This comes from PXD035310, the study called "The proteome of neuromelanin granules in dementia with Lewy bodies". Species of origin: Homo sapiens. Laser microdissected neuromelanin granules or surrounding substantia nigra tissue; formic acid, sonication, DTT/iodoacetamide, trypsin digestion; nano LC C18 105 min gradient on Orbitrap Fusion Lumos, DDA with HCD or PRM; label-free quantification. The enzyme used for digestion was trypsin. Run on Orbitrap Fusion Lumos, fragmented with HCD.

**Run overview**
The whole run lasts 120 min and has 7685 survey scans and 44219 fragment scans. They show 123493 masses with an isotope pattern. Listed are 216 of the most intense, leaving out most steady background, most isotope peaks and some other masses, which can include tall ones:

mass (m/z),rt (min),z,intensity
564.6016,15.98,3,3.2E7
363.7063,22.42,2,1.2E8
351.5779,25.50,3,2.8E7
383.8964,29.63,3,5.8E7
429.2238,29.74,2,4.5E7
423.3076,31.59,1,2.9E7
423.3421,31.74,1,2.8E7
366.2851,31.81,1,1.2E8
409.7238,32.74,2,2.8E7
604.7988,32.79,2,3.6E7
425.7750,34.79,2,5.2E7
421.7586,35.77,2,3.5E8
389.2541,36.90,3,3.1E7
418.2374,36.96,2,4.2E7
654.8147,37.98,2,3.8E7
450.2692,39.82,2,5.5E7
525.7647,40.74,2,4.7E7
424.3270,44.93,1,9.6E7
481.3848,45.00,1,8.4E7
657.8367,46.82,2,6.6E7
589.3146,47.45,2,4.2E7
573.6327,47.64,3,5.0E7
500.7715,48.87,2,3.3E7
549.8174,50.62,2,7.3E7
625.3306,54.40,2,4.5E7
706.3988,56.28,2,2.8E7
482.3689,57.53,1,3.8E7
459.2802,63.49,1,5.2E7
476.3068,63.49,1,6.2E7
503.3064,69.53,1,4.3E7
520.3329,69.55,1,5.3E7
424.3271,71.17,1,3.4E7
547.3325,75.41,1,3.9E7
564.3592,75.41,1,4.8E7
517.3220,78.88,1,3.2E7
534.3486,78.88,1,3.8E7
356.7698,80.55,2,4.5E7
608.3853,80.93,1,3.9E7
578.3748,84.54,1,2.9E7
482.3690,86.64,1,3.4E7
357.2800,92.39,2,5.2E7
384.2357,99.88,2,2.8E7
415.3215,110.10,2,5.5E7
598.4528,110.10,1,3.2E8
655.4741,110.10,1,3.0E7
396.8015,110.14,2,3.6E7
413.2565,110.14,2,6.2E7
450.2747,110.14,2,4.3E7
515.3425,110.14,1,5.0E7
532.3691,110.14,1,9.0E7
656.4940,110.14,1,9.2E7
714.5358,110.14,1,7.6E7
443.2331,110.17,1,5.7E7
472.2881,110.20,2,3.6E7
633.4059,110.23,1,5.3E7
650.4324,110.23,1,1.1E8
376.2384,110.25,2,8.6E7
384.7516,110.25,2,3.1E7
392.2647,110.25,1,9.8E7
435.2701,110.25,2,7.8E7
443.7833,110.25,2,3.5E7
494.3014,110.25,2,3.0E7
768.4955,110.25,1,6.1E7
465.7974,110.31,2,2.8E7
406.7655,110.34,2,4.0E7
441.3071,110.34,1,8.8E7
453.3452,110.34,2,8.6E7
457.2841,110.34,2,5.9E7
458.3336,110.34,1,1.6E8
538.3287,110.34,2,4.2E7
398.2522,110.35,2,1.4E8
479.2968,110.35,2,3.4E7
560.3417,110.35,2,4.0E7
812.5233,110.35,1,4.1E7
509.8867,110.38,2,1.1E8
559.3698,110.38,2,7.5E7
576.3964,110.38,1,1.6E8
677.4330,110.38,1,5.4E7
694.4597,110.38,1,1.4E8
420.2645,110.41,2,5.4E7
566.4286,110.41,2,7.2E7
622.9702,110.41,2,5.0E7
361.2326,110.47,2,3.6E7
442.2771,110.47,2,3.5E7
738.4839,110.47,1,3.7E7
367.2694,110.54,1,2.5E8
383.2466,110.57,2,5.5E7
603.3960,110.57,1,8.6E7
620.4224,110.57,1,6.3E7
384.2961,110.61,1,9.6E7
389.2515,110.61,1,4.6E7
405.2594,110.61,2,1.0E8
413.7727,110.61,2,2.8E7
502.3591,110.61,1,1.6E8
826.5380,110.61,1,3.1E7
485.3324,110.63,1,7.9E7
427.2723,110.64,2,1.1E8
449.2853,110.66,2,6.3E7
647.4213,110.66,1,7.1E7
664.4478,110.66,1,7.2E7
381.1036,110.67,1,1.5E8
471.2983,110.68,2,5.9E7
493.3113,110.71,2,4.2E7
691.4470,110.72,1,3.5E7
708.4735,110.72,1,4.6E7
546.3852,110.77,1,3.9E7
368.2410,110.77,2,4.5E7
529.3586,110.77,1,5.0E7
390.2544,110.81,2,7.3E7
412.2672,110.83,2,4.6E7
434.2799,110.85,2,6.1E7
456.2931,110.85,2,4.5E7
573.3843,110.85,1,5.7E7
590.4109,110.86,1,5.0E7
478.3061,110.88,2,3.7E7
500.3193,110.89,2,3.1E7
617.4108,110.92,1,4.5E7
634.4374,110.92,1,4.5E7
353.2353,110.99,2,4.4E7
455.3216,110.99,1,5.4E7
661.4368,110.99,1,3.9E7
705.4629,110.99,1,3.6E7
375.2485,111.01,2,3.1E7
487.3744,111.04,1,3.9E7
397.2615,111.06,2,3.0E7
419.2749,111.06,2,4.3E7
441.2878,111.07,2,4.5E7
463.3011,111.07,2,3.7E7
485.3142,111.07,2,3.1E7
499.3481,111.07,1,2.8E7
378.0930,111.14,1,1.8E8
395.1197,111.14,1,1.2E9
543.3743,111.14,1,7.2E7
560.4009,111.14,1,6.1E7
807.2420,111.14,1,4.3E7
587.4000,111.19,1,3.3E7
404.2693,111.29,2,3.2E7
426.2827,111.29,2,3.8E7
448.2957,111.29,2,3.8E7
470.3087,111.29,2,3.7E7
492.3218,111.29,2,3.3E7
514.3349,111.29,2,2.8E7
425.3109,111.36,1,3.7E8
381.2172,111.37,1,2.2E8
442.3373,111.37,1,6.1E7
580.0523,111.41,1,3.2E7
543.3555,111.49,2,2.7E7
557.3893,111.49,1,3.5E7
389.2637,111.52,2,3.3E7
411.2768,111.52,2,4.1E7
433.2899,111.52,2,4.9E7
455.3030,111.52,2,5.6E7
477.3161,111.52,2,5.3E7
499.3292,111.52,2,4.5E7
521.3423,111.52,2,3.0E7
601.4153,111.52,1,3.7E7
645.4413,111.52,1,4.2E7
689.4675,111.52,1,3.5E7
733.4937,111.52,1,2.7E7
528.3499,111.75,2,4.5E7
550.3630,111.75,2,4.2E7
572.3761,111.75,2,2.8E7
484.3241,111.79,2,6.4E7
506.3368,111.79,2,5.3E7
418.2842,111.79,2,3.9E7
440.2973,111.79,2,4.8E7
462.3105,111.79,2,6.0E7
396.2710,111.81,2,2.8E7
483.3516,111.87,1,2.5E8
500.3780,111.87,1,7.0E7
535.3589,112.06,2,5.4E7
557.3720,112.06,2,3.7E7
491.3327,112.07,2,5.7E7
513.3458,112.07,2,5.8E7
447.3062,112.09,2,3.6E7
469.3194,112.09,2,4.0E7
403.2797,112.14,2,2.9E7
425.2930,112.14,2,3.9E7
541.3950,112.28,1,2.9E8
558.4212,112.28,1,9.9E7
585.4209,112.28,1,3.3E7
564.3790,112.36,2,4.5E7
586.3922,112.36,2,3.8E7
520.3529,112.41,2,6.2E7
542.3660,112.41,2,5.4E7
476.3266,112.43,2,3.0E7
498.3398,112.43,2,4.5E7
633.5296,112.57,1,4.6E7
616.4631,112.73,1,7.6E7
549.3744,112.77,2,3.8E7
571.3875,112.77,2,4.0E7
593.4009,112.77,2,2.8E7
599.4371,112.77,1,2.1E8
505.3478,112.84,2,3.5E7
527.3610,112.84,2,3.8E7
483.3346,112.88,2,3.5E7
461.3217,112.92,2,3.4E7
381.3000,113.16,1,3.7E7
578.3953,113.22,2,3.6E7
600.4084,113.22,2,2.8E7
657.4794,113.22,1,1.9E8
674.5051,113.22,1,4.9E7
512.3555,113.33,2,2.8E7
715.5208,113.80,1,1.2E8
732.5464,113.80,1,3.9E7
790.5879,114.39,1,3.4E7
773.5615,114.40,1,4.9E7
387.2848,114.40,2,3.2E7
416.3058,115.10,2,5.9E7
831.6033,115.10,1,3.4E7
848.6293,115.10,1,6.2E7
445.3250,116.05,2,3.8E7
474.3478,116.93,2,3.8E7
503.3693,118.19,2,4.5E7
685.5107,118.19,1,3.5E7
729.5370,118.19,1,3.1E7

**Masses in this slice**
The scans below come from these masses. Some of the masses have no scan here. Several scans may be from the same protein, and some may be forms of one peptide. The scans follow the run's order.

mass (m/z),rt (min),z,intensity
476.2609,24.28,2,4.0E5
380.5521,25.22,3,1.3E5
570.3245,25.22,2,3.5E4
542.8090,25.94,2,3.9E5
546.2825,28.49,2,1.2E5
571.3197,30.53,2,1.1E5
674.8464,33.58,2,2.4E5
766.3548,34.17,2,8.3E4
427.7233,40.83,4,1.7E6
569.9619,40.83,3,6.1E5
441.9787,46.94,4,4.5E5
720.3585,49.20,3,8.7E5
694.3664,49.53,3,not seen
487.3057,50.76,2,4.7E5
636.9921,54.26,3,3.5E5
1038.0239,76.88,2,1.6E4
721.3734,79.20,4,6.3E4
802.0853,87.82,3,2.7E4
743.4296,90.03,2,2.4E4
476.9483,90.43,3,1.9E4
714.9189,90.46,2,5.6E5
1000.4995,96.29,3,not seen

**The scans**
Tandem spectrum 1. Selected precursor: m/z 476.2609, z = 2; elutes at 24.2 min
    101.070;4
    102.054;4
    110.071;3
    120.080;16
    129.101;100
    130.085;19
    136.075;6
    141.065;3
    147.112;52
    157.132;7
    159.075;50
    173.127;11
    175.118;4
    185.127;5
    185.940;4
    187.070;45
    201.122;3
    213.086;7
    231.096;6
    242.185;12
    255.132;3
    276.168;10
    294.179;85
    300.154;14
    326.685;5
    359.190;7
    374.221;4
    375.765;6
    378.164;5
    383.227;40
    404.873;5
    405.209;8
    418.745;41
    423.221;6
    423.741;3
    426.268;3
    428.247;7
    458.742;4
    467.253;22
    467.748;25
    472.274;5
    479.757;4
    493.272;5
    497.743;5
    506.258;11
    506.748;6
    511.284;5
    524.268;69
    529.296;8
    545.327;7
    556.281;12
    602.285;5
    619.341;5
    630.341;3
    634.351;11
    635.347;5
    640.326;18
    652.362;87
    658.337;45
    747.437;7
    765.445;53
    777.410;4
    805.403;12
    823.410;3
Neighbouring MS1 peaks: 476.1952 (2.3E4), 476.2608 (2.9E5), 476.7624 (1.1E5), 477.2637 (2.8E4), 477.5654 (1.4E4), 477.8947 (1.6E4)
Peptide call: DALKTEFK
Confidence: 0.99
Other possibilities: nothing close
Protein: ATP synthase subunit epsilon-like protein, mitochondrial (ATP5F1EP2, Q5VTU8) (or a close relative)
Labelled peaks:
- 102.054: E immonium
- 120.080: F immonium
- 129.101: y1-H2O+
- 130.085: y1-NH3+
- 147.112: y1+
- 157.132: internal AL-CO
- 159.075: a2+
- 185.127: internal AL
- 187.070: b2+
- 213.086: internal TE-H2O
- 231.096: internal TE
- 242.185: internal LK
- 276.168: y2-H2O+
- 294.179: y2+
- 300.154: b3+
- 326.685: y5++
- 359.190: internal KTE
- 374.221: y6-H2O++
- 378.164: internal TEF
- 383.227: y6++
- 405.209: y3-H2O+
- 418.745: y7++
- 423.221: y3+
- 428.247: b4+
- 467.253: precursor-H2O++
- 467.748: precursor-NH3++
- 472.274: internal LKTE
- 506.258: y4-H2O+
- 511.284: b5-H2O+
- 524.268: y4+
- 529.296: b5+
- 630.341: a6+
- 634.351: y5-H2O+
- 640.326: b6-H2O+
- 652.362: y5+
- 658.337: b6+
- 747.437: y6-H2O+
- 765.445: y6+
- 777.410: a7+
- 805.403: b7+

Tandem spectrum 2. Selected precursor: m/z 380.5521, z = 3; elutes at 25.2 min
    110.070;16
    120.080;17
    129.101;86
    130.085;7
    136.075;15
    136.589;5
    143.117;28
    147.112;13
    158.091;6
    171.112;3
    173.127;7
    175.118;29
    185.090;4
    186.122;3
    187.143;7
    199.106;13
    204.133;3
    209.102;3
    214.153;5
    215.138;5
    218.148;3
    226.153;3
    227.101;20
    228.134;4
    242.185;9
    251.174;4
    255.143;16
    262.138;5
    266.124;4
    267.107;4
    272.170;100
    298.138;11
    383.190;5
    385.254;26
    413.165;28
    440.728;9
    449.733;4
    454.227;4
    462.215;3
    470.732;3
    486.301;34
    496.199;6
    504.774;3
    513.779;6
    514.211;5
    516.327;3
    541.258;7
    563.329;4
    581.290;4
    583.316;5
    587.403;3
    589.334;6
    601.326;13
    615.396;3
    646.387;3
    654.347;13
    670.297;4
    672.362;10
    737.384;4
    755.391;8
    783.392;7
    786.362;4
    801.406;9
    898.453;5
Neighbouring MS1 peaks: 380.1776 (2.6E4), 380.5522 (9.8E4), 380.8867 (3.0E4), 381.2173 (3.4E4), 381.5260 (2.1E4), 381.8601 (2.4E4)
Peptide call: LKPEADTLPR
Confidence: 0.99
Other possibilities: nothing close
Protein: Hepatic and glial cell adhesion molecule (HEPACAM, Q14CZ8)
Labelled peaks:
- 136.589: y2++
- 158.091: y1-NH3+
- 175.118: y1+
- 187.143: internal TL-CO
- 199.106: internal PE-CO
- 215.138: internal TL
- 226.153: internal KP
- 227.101: internal PE
- 242.185: b2+
- 255.143: y2-NH3+
- 272.170: y2+
- 298.138: internal PEA
- 385.254: y3+
- 413.165: internal PEAD
- 440.728: y8-H2O++
- 449.733: y8++
- 486.301: y4+
- 504.774: y9-H2O++
- 513.779: y9++
- 514.211: internal PEADT
- 583.316: y5-H2O+
- 601.326: y5+
- 654.347: b6+
- 672.362: y6+
- 737.384: b7-H2O+
- 755.391: b7+
- 783.392: y7-H2O+
- 801.406: y7+
- 898.453: y8+

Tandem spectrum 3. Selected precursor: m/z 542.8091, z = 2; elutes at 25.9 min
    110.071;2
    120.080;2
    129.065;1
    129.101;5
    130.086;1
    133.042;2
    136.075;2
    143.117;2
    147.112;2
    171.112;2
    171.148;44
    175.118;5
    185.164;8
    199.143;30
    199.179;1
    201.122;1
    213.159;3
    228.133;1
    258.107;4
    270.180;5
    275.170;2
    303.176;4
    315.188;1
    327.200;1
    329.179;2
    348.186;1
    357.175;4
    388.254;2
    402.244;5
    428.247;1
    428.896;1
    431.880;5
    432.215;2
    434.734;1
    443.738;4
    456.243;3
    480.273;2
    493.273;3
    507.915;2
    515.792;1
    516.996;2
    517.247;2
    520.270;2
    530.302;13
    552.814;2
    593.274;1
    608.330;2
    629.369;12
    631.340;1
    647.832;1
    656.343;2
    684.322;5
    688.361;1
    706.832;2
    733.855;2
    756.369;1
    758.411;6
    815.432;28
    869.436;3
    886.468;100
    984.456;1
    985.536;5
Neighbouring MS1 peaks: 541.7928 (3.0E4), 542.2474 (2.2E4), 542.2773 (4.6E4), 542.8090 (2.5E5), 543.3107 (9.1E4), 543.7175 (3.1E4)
Peptide call: VVAGEVQVQR
Confidence: 0.99
Other possibilities: nothing close
Protein: Immunoglobulin superfamily member 8 (IGSF8, Q969P0)
Labelled peaks:
- 129.065: internal AG
- 143.117: internal VA-CO
- 171.112: internal VA
- 171.148: a2+
- 175.118: y1+
- 199.143: b2+
- 228.133: internal VQ
- 258.107: internal AGE
- 270.180: b3+
- 303.176: y2+
- 315.188: y5++
- 327.200: b4+
- 357.175: internal EVQ
- 402.244: y3+
- 428.247: a5+
- 434.734: y8-H2O++
- 443.738: y8++
- 456.243: b5+
- 493.273: y9++
- 530.302: y4+
- 629.369: y5+
- 758.411: y6+
- 815.432: y7+
- 869.436: y8-NH3+
- 886.468: y8+
- 985.536: y9+

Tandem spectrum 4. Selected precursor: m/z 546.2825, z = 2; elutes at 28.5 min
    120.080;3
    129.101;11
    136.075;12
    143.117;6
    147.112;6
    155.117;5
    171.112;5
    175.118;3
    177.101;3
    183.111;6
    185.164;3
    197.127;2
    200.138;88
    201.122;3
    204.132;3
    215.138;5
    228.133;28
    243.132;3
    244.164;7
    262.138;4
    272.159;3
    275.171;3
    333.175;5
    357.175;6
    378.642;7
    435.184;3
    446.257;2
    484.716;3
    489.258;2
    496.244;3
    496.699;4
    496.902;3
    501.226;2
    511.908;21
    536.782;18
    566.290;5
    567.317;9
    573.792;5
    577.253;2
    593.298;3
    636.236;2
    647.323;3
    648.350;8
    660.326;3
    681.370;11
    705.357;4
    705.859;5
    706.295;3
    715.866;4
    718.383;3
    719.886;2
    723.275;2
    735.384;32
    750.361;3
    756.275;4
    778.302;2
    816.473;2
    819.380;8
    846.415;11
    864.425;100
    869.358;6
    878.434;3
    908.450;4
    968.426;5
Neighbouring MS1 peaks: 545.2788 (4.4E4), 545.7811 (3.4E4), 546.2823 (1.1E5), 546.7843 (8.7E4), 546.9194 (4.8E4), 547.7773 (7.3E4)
Peptide call: (cam)-GLESTTLADK
Confidence: 0.80
Other possibilities: nothing close
Protein: Cysteine and glycine-rich protein 1 (CSRP1, P21291), if the peptide is right
Labelled peaks:
- 129.101: y1-H2O+
- 147.112: y1+
- 197.127: internal TL-H2O
- 200.138: a2+
- 215.138: internal TL
- 228.133: b2+
- 243.132: internal LE
- 262.138: y2+
- 333.175: y3+
- 357.175: b3+
- 446.257: y4+
- 489.258: y9++
- 648.350: y6+
- 735.384: y7+
- 846.415: y8-H2O+
- 864.425: y8+

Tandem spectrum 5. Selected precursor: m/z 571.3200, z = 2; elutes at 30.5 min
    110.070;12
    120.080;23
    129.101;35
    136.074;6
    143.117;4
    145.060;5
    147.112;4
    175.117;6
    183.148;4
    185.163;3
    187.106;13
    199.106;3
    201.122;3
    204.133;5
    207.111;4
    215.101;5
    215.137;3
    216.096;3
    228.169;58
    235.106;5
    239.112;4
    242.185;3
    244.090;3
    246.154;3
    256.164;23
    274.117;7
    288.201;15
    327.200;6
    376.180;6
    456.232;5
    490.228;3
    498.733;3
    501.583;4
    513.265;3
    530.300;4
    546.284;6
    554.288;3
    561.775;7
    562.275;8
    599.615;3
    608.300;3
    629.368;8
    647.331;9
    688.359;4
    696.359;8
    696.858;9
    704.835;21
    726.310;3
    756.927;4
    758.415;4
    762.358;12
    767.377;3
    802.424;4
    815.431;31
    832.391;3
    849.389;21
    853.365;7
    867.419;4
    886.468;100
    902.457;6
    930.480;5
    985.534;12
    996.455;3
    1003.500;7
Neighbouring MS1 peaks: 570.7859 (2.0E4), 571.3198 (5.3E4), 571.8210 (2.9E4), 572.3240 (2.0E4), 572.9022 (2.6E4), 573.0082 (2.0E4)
Relative to scan 3, the neutral mass is about 57.02 Da heavier. The peaks in common include that scan's y1+, y4+, y5+, y6+, y7+, y8+ and y9+. Shifted by that mass: that scan's b2+ to 256.164, b3+ to 327.200, b5+ to 513.265.
Peptide call: (cam)-VVAGEVQVQR
Confidence: 0.85
Other possibilities: nothing close
Protein: Immunoglobulin superfamily member 8 (IGSF8, Q969P0)
Labelled peaks:
- 129.101: a1+
- 175.117: y1+
- 228.169: a2+
- 256.164: b2+
- 327.200: b3+
- 513.265: b5+
- 530.300: y4+
- 629.368: y5+
- 758.415: y6+
- 815.431: y7+
- 886.468: y8+
- 985.534: y9+

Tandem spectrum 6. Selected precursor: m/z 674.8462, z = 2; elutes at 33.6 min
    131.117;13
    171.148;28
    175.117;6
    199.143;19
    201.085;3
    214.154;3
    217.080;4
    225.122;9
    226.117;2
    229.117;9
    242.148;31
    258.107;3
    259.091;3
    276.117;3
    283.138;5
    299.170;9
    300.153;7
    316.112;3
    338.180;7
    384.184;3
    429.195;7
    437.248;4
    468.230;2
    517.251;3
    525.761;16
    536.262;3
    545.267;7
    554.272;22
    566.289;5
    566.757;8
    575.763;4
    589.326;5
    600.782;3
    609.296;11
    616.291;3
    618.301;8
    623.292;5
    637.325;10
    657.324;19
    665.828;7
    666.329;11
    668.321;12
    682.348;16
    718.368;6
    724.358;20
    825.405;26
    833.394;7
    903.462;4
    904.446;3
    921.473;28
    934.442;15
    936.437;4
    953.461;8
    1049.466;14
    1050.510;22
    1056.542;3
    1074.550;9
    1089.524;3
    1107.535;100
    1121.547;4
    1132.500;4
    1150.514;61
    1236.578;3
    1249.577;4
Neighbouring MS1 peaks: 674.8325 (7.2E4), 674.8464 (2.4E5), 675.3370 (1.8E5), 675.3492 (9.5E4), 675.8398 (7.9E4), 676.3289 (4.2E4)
Peptide call: LQGPQTSAEVYR
Confidence: 0.99
Other possibilities: nothing close
Protein: Glycerol-3-phosphate dehydrogenase 1-like protein (GPD1L, Q8N335)
Labelled peaks:
- 175.117: y1+
- 201.085: internal AE
- 214.154: a2+
- 225.122: b2-NH3+
- 226.117: internal PQ
- 229.117: internal EV
- 242.148: b2+
- 283.138: internal QGP
- 299.170: b3+
- 300.153: internal AEV
- 338.180: y2+
- 384.184: internal GPQT
- 437.248: y3+
- 468.230: y8-H2O++
- 517.251: y9-NH3++
- 525.761: y9++
- 545.267: y10-H2O++
- 554.272: y10++
- 566.289: y4+
- 609.296: y11-H2O++
- 618.301: y11++
- 637.325: y5+
- 666.329: precursor-NH3++
- 724.358: y6+
- 825.405: y7+
- 936.437: y8-NH3+
- 953.461: y8+
- 1050.510: y9+
- 1089.524: y10-H2O+
- 1107.535: y10+
Further peaks fit a co-eluting peptide: VVTDTDETELAR, charge 2, m/z 674.83; its peaks: b2+ 199.143, y5+ 589.326, y6+ 718.368, y7+ 833.394, y8+ 934.442, y9+ 1049.466, y10+ 1150.514, y11+ 1249.577

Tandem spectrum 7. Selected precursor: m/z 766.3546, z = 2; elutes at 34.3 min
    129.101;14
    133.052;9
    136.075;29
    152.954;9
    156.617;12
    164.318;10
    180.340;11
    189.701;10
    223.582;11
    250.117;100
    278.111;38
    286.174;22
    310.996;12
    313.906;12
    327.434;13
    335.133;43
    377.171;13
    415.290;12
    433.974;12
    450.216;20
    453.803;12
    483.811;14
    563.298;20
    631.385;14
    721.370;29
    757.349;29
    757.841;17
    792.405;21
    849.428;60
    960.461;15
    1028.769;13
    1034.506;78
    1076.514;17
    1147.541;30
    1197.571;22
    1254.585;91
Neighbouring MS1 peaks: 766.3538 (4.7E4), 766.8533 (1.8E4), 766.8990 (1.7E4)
Peptide call: unknown

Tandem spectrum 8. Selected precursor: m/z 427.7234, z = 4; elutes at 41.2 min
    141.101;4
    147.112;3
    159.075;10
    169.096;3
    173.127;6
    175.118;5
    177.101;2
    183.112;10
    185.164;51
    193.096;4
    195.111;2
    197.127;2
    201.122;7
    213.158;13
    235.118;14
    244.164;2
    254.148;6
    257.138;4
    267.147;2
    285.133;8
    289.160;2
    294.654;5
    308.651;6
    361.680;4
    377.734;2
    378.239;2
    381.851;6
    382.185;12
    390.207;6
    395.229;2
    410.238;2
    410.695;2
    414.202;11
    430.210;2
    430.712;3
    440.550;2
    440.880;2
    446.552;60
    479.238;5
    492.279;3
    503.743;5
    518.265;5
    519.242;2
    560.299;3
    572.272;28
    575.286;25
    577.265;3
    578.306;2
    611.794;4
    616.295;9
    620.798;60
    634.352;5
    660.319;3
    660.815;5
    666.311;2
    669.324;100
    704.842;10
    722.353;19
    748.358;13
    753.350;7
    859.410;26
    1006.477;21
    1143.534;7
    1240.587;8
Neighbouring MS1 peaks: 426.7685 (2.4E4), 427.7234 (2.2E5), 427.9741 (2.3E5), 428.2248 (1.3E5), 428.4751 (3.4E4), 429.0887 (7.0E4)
Peptide call: VLSAPPHFHFGQTNR
Confidence: 0.99
Other possibilities: nothing close
Protein: Elongation factor 1-gamma (EEF1G, P26641)
Labelled peaks:
- 141.101: internal AP-CO
- 159.075: internal SA
- 169.096: internal AP
- 173.127: internal LS-CO
- 175.118: y1+
- 183.112: internal LS-H2O
- 185.164: a2+
- 195.111: internal PP
- 201.122: internal LS
- 213.158: b2+
- 235.118: internal PH
- 257.138: internal HF-CO
- 285.133: internal HF
- 289.160: y2+
- 361.680: y6++
- 381.851: y9+++
- 382.185: internal PHF
- 390.207: y3+
- 414.202: y10+++
- 430.210: y7++
- 430.712: y7++ isotope
- 446.552: y11+++
- 479.238: internal PPHF
- 503.743: y8++
- 518.265: y4+
- 519.242: internal PHFH
- 572.272: y9++
- 575.286: y5+
- 611.794: y10-H2O++
- 616.295: internal PPHFH
- 620.798: y10++
- 660.319: y11-H2O++
- 660.815: y11-NH3++
- 666.311: internal PHFHF
- 669.324: y11++
- 704.842: y12++
- 722.353: y6+
- 748.358: y13++
- 859.410: y7+
- 1006.477: y8+
- 1143.534: y9+
- 1240.587: y10+

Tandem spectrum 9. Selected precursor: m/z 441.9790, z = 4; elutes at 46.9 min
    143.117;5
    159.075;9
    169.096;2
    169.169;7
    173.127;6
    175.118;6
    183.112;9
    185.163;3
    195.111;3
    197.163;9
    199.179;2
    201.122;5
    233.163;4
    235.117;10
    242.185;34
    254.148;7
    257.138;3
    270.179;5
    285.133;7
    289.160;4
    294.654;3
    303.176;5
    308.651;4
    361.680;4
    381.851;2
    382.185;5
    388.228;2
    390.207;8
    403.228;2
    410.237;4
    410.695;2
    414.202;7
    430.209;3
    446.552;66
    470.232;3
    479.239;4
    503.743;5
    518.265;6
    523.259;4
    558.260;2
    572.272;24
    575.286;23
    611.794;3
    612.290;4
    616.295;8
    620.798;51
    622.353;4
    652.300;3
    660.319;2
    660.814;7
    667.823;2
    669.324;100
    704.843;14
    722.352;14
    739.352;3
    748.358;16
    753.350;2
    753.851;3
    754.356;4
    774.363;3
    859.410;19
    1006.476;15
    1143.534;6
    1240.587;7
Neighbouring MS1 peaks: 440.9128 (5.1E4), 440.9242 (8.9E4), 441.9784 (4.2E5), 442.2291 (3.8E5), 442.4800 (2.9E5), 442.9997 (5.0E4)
Compared with scan 8, the neutral mass is about 57.02 Da heavier. The peaks in common include that scan's y9+++, y10+, y10++, y10+++, y11++, y11+++, y12++ and y13++. Moved by the same mass: scan 8's b2+ to 270.179.
Peptide call: (cam)-VLSAPPHFHFGQTNR
Confidence: 0.60
Other possibilities: nothing close
Protein: Elongation factor 1-gamma (EEF1G, P26641), if the peptide is right
Labelled peaks:
- 159.075: internal SA
- 169.096: internal AP
- 173.127: internal LS-CO
- 175.118: y1+
- 183.112: internal LS-H2O
- 195.111: internal PP
- 201.122: internal LS
- 235.117: internal PH
- 242.185: a2+
- 257.138: internal HF-CO
- 270.179: b2+
- 285.133: internal HF
- 289.160: y2+
- 361.680: y6++
- 381.851: y9+++
- 382.185: internal PHF
- 390.207: y3+
- 410.237: b4-H2O+
- 414.202: y10+++
- 430.209: y7++
- 446.552: y11+++
- 470.232: y12+++
- 479.239: internal PPHF
- 503.743: y8++
- 518.265: y4+
- 558.260: y5-NH3+
- 572.272: y9++
- 575.286: y5+
- 611.794: y10-H2O++
- 612.290: y10-NH3++
- 616.295: internal PPHFH
- 620.798: y10++
- 622.353: b6+
- 660.319: y11-H2O++
- 660.814: y11-NH3++
- 669.324: y11++
- 704.843: y12++
- 722.352: y6+
- 739.352: y13-H2O++
- 748.358: y13++
- 859.410: y7+
- 1006.476: y8+
- 1143.534: y9+
- 1240.587: y10+

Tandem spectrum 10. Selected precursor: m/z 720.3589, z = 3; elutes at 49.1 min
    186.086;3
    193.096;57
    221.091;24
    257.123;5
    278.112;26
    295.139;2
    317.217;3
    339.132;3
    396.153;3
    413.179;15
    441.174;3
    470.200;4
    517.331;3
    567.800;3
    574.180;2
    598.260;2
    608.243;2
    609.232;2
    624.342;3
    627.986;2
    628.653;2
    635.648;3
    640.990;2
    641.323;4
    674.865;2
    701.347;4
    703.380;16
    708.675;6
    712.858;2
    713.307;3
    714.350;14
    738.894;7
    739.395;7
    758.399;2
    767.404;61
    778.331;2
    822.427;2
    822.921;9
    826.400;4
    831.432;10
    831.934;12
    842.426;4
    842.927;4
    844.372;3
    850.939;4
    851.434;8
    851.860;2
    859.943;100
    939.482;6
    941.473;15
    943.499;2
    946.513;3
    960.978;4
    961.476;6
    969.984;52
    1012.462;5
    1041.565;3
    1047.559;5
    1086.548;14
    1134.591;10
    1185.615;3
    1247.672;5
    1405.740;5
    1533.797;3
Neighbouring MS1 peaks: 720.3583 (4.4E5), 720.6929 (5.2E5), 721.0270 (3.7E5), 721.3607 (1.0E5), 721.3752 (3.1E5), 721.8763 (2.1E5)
Peptide call: GYGYGQGAGTLSTDKGESLGIK
Confidence: 0.99
Other possibilities: nothing close
Protein: Cysteine and glycine-rich protein 1 (CSRP1, P21291)
Labelled peaks:
- 186.086: internal GQ
- 193.096: a2+
- 221.091: b2+
- 257.123: internal QGA
- 278.112: b3+
- 317.217: y3+
- 413.179: a4+
- 441.174: b4+
- 517.331: y5+
- 567.800: y11++
- 608.243: b6-H2O+
- 609.232: b6-NH3+
- 624.342: y12++
- 627.986: y19+++
- 674.865: y13++
- 701.347: y21+++
- 703.380: y14++
- 714.350: precursor-H2O+++
- 738.894: y15++
- 739.395: y15++ isotope
- 758.399: y16-H2O++
- 767.404: y16++
- 822.427: y17-H2O++
- 822.921: y17-NH3++
- 831.432: y17++
- 831.934: y17++ isotope
- 850.939: y18-H2O++
- 851.434: y18-NH3++
- 859.943: y18++
- 941.473: y19++
- 946.513: y9+
- 960.978: y20-H2O++
- 961.476: y20-NH3++
- 969.984: y20++
- 1047.559: y10+
- 1134.591: y11+
- 1247.672: y12+
- 1405.740: y14+
- 1533.797: y16+

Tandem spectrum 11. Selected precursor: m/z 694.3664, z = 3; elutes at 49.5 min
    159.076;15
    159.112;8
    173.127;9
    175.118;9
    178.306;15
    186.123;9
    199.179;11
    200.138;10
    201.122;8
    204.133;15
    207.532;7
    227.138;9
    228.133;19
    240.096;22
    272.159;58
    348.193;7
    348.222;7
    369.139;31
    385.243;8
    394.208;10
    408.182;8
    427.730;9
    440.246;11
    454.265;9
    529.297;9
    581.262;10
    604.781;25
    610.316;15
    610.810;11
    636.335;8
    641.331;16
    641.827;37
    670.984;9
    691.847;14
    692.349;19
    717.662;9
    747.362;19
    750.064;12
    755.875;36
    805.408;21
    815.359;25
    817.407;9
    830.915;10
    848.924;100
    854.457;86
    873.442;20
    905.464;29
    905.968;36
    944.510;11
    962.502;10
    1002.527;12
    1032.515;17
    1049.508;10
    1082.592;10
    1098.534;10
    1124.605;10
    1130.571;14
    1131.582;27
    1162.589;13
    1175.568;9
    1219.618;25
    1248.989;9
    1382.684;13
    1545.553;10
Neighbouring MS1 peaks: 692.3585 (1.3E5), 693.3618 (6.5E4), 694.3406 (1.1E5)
Peptide call: SALLSVQYSSTSSDRPVVK(cam)
Confidence: 0.75
Other possibilities: nothing close
Protein: Hepatic and glial cell adhesion molecule (HEPACAM, Q14CZ8), if the peptide is right
Labelled peaks:
- 159.076: b2+
- 186.123: y1-H2O+
- 204.133: y1+
- 272.159: b3+
- 385.243: b4+
- 454.265: b5-H2O+
- 610.316: y11++
- 691.847: y12++
- 692.349: y12++ isotope
- 747.362: y13-NH3++
- 755.875: y13++
- 805.408: y14++
- 848.924: y15++
- 905.464: y16++
- 905.968: y16++ isotope
- 944.510: y8+
- 1219.618: y11+
- 1382.684: y12+

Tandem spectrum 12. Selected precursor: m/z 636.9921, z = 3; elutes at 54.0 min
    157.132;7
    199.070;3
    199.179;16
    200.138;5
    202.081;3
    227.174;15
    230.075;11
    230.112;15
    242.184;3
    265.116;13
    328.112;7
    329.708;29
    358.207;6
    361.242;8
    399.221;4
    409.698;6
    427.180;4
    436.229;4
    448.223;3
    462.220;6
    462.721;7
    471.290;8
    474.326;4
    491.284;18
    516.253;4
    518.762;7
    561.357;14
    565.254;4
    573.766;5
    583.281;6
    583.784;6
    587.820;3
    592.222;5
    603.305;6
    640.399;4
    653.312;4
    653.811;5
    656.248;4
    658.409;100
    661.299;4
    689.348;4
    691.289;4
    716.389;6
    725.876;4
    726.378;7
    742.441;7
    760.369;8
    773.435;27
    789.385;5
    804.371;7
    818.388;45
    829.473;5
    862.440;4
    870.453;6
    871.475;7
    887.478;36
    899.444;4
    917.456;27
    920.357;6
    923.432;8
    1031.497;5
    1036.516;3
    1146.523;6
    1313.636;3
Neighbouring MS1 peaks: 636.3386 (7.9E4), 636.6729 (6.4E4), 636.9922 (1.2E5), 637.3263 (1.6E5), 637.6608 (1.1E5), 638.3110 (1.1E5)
Peptide call: ILYM(cam)TDEVNDPSLTIK
Confidence: 0.25
Other possibilities: ILYMTD(cam)EVNDPSLTIK, probability 0.20; ILYMTDE(cam)VNDPSLTIK, probability 0.20; (cam)-ILYMTDEVNDPSLTIK, probability 0.10
The site of the modification is ambiguous.
Protein: Cytochrome c oxidase subunit 2 (MT-CO2, P00403), if the peptide is right
Labelled peaks (first sequence):
- 199.179: a2+
- 202.081: internal ND-CO
- 227.174: b2+
- 230.075: internal ND
- 242.184: y2-H2O+
- 329.708: y6++
- 361.242: y3+
- 399.221: internal PSLT
- 474.326: y4+
- 561.357: y5+
- 640.399: y6-H2O+
- 658.409: y6+
- 760.369: y13++
- 773.435: y7+
- 870.453: y8-NH3+
- 887.478: y8+

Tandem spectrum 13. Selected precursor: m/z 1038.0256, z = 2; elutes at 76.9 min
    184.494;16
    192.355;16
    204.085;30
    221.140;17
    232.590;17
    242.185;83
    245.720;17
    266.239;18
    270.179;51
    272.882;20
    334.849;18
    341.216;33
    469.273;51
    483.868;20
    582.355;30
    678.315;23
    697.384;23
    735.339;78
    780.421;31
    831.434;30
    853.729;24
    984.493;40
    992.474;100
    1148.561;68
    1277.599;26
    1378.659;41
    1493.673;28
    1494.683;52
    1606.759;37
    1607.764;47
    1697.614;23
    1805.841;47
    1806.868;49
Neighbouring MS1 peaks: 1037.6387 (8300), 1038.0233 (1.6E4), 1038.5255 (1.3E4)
Peptide call: (cam)-LVAQLDTEGVGSLGPGYEGR
Confidence: 0.70
Other possibilities: nothing close
Protein: Immunoglobulin superfamily member 8 (IGSF8, Q969P0), if the peptide is right
Labelled peaks:
- 242.185: a2+
- 270.179: b2+
- 341.216: b3+
- 469.273: b4+
- 582.355: b5+
- 678.315: y6+
- 697.384: b6+
- 735.339: y7+
- 780.421: b7-H2O+
- 984.493: b9+
- 992.474: y10+
- 1148.561: y12+
- 1277.599: y13+
- 1378.659: y14+
- 1493.673: y15+
- 1606.759: y16+
- 1607.764: y16+ isotope
- 1805.841: y18+

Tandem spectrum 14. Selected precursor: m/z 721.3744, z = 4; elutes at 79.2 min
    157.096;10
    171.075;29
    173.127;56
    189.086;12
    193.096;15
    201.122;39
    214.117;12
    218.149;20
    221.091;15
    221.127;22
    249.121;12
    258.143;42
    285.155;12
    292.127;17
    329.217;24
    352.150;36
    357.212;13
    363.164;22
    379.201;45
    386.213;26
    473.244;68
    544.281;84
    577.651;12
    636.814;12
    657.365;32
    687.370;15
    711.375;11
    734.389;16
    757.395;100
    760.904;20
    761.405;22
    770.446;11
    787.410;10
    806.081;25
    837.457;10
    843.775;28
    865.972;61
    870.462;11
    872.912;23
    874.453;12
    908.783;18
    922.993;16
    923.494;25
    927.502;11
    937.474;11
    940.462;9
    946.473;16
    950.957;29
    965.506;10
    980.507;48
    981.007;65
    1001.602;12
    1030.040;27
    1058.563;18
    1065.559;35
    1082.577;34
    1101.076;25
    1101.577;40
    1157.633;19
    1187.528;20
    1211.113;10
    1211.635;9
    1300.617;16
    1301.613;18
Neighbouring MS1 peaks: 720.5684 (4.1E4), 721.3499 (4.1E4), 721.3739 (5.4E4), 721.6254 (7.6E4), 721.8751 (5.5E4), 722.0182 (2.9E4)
Peptide call: no reliable match

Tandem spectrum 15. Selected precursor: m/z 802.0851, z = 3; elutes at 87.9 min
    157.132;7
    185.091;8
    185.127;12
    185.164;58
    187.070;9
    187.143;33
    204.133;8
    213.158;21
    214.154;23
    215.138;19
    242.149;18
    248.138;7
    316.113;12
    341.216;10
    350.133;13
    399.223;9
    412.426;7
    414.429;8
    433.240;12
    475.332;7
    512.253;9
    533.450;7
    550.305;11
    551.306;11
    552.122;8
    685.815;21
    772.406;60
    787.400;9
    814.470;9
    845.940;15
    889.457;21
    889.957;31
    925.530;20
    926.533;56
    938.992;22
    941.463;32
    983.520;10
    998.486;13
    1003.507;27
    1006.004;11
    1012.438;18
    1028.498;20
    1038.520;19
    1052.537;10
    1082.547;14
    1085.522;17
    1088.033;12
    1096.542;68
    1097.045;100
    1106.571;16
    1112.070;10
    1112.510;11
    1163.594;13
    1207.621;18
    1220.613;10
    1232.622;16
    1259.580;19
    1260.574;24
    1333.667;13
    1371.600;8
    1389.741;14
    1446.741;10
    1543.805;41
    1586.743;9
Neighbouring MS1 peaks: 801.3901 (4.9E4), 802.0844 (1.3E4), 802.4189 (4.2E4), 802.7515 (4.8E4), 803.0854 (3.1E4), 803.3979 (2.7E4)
Peptide call: VLGEEVSFPLTGC(cam)LGQVVEDKK
Confidence: 0.90
Other possibilities: nothing close
Protein: cGMP-dependent 3',5'-cyclic phosphodiesterase (PDE2A, O00408)
Labelled peaks:
- 185.164: a2+
- 213.158: b2+
- 316.113: internal GEE
- 399.223: b4+
- 772.406: y14++
- 845.940: y15++
- 889.457: y16++
- 889.957: y16++ isotope
- 938.992: y17++
- 1003.507: y18++
- 1088.033: y20-NH3++
- 1096.542: y20++
- 1097.045: y20++ isotope
- 1232.622: y11+
- 1333.667: y12+
- 1446.741: y13+
- 1543.805: y14+

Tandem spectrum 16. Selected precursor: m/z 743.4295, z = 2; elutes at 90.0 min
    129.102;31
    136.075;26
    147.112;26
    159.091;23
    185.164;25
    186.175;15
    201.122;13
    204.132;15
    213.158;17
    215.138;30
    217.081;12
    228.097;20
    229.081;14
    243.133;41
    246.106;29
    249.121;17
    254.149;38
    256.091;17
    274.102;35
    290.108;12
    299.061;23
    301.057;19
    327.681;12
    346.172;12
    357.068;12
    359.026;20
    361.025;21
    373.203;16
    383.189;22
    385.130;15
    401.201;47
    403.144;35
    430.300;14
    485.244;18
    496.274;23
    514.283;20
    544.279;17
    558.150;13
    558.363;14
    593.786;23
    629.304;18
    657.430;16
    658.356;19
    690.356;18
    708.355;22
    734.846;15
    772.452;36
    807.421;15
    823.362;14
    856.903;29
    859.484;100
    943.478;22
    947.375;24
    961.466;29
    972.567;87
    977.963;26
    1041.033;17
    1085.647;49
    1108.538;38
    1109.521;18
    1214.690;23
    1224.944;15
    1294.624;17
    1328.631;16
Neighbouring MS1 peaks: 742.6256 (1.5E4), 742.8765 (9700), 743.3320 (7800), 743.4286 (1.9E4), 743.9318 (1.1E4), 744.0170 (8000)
Peptide call: no confident match

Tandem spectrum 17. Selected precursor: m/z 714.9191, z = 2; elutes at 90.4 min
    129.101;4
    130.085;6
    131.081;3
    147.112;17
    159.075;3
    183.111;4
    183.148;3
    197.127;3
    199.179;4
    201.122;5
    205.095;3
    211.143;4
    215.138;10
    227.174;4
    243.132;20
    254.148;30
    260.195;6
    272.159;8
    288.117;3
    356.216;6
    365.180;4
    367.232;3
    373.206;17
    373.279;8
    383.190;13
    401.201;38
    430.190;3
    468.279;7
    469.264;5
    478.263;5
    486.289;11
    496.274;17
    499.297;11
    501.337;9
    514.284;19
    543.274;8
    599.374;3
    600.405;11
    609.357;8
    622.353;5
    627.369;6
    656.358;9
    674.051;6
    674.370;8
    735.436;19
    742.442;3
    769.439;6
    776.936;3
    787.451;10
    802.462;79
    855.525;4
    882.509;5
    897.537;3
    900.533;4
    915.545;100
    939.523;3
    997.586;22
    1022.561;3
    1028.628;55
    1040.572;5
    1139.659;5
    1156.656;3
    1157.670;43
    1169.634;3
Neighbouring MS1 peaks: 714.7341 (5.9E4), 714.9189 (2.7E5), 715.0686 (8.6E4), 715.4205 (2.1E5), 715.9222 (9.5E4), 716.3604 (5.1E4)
Peptide call: GTIEILSDVQLIK
Confidence: 0.99
Other possibilities: nothing close
Protein: Large ribosomal subunit protein uL10 (RPLP0, P05388) (or a close relative)
Labelled peaks:
- 129.101: y1-H2O+
- 130.085: y1-NH3+
- 131.081: a2+
- 147.112: y1+
- 159.075: b2+
- 183.111: internal LS-H2O
- 197.127: internal TI-H2O
- 199.179: internal IL-CO
- 201.122: internal LS
- 215.138: internal TI
- 227.174: internal IL
- 243.132: internal IE
- 254.148: b3-H2O+
- 260.195: y2+
- 272.159: b3+
- 356.216: internal IEI
- 373.206: a4+
- 373.279: y3+
- 383.190: b4-H2O+
- 401.201: b4+
- 430.190: internal SDVQ
- 486.289: a5+
- 496.274: b5-H2O+
- 501.337: y4+
- 514.284: b5+
- 599.374: a6+
- 600.405: y5+
- 609.357: b6-H2O+
- 627.369: b6+
- 802.462: y7+
- 897.537: y8-H2O+
- 915.545: y8+
- 1028.628: y9+
- 1139.659: y10-H2O+
- 1157.670: y10+
- 1169.634: b11+

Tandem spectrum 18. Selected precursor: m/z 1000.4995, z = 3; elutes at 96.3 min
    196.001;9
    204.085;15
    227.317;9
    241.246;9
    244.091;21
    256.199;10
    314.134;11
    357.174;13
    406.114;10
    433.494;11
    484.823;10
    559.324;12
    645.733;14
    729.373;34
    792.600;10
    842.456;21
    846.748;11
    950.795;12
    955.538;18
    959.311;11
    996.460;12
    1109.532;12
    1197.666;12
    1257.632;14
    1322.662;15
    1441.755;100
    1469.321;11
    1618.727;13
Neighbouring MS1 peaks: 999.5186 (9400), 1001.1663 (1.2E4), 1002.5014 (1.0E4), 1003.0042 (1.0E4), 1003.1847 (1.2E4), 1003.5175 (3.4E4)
Peptide call: (cam)-ADLESESFRPNLSDPSELLLPDQIEK
Confidence: 0.35
Other possibilities: nothing close
Protein: Oxidation resistance protein 1 (OXR1, Q8N573), if the peptide is right
Labelled peaks:
- 244.091: b2+
- 314.134: internal PSE
- 357.174: b3+
- 729.373: y6+
- 842.456: y7+
- 955.538: y8+
- 1197.666: y10+
- 1257.632: y22++
- 1618.727: b14+

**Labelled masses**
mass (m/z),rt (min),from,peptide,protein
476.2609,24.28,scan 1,DALKTEFK,ATP5F1EP2 (or a close relative)
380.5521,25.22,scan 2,LKPEADTLPR,HEPACAM
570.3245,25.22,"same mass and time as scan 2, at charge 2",LKPEADTLPR,HEPACAM
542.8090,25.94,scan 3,VVAGEVQVQR,IGSF8
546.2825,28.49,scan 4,(cam)-GLESTTLADK (uncertain),"CSRP1, if the peptide is right"
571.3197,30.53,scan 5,(cam)-VVAGEVQVQR,IGSF8
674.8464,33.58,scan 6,LQGPQTSAEVYR,GPD1L
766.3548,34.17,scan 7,unknown,-
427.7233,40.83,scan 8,VLSAPPHFHFGQTNR,EEF1G
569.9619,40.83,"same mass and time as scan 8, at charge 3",VLSAPPHFHFGQTNR,EEF1G
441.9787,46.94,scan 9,(cam)-VLSAPPHFHFGQTNR (uncertain),"EEF1G, if the peptide is right"
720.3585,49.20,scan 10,GYGYGQGAGTLSTDKGESLGIK,CSRP1
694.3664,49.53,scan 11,SALLSVQYSSTSSDRPVVK(cam) (uncertain),"HEPACAM, if the peptide is right"
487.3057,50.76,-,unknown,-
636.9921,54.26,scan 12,ILYM(cam)TDEVNDPSLTIK (only a guess),"MT-CO2, if the peptide is right"
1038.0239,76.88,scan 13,(cam)-LVAQLDTEGVGSLGPGYEGR (uncertain),"IGSF8, if the peptide is right"
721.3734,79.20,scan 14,unknown,-
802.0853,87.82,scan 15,VLGEEVSFPLTGC(cam)LGQVVEDKK,PDE2A
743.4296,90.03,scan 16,unknown,-
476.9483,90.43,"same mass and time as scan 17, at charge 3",GTIEILSDVQLIK,RPLP0 (or a close relative)
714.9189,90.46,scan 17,GTIEILSDVQLIK,RPLP0 (or a close relative)
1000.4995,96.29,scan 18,(cam)-ADLESESFRPNLSDPSELLLPDQIEK (only a guess),"OXR1, if the peptide is right"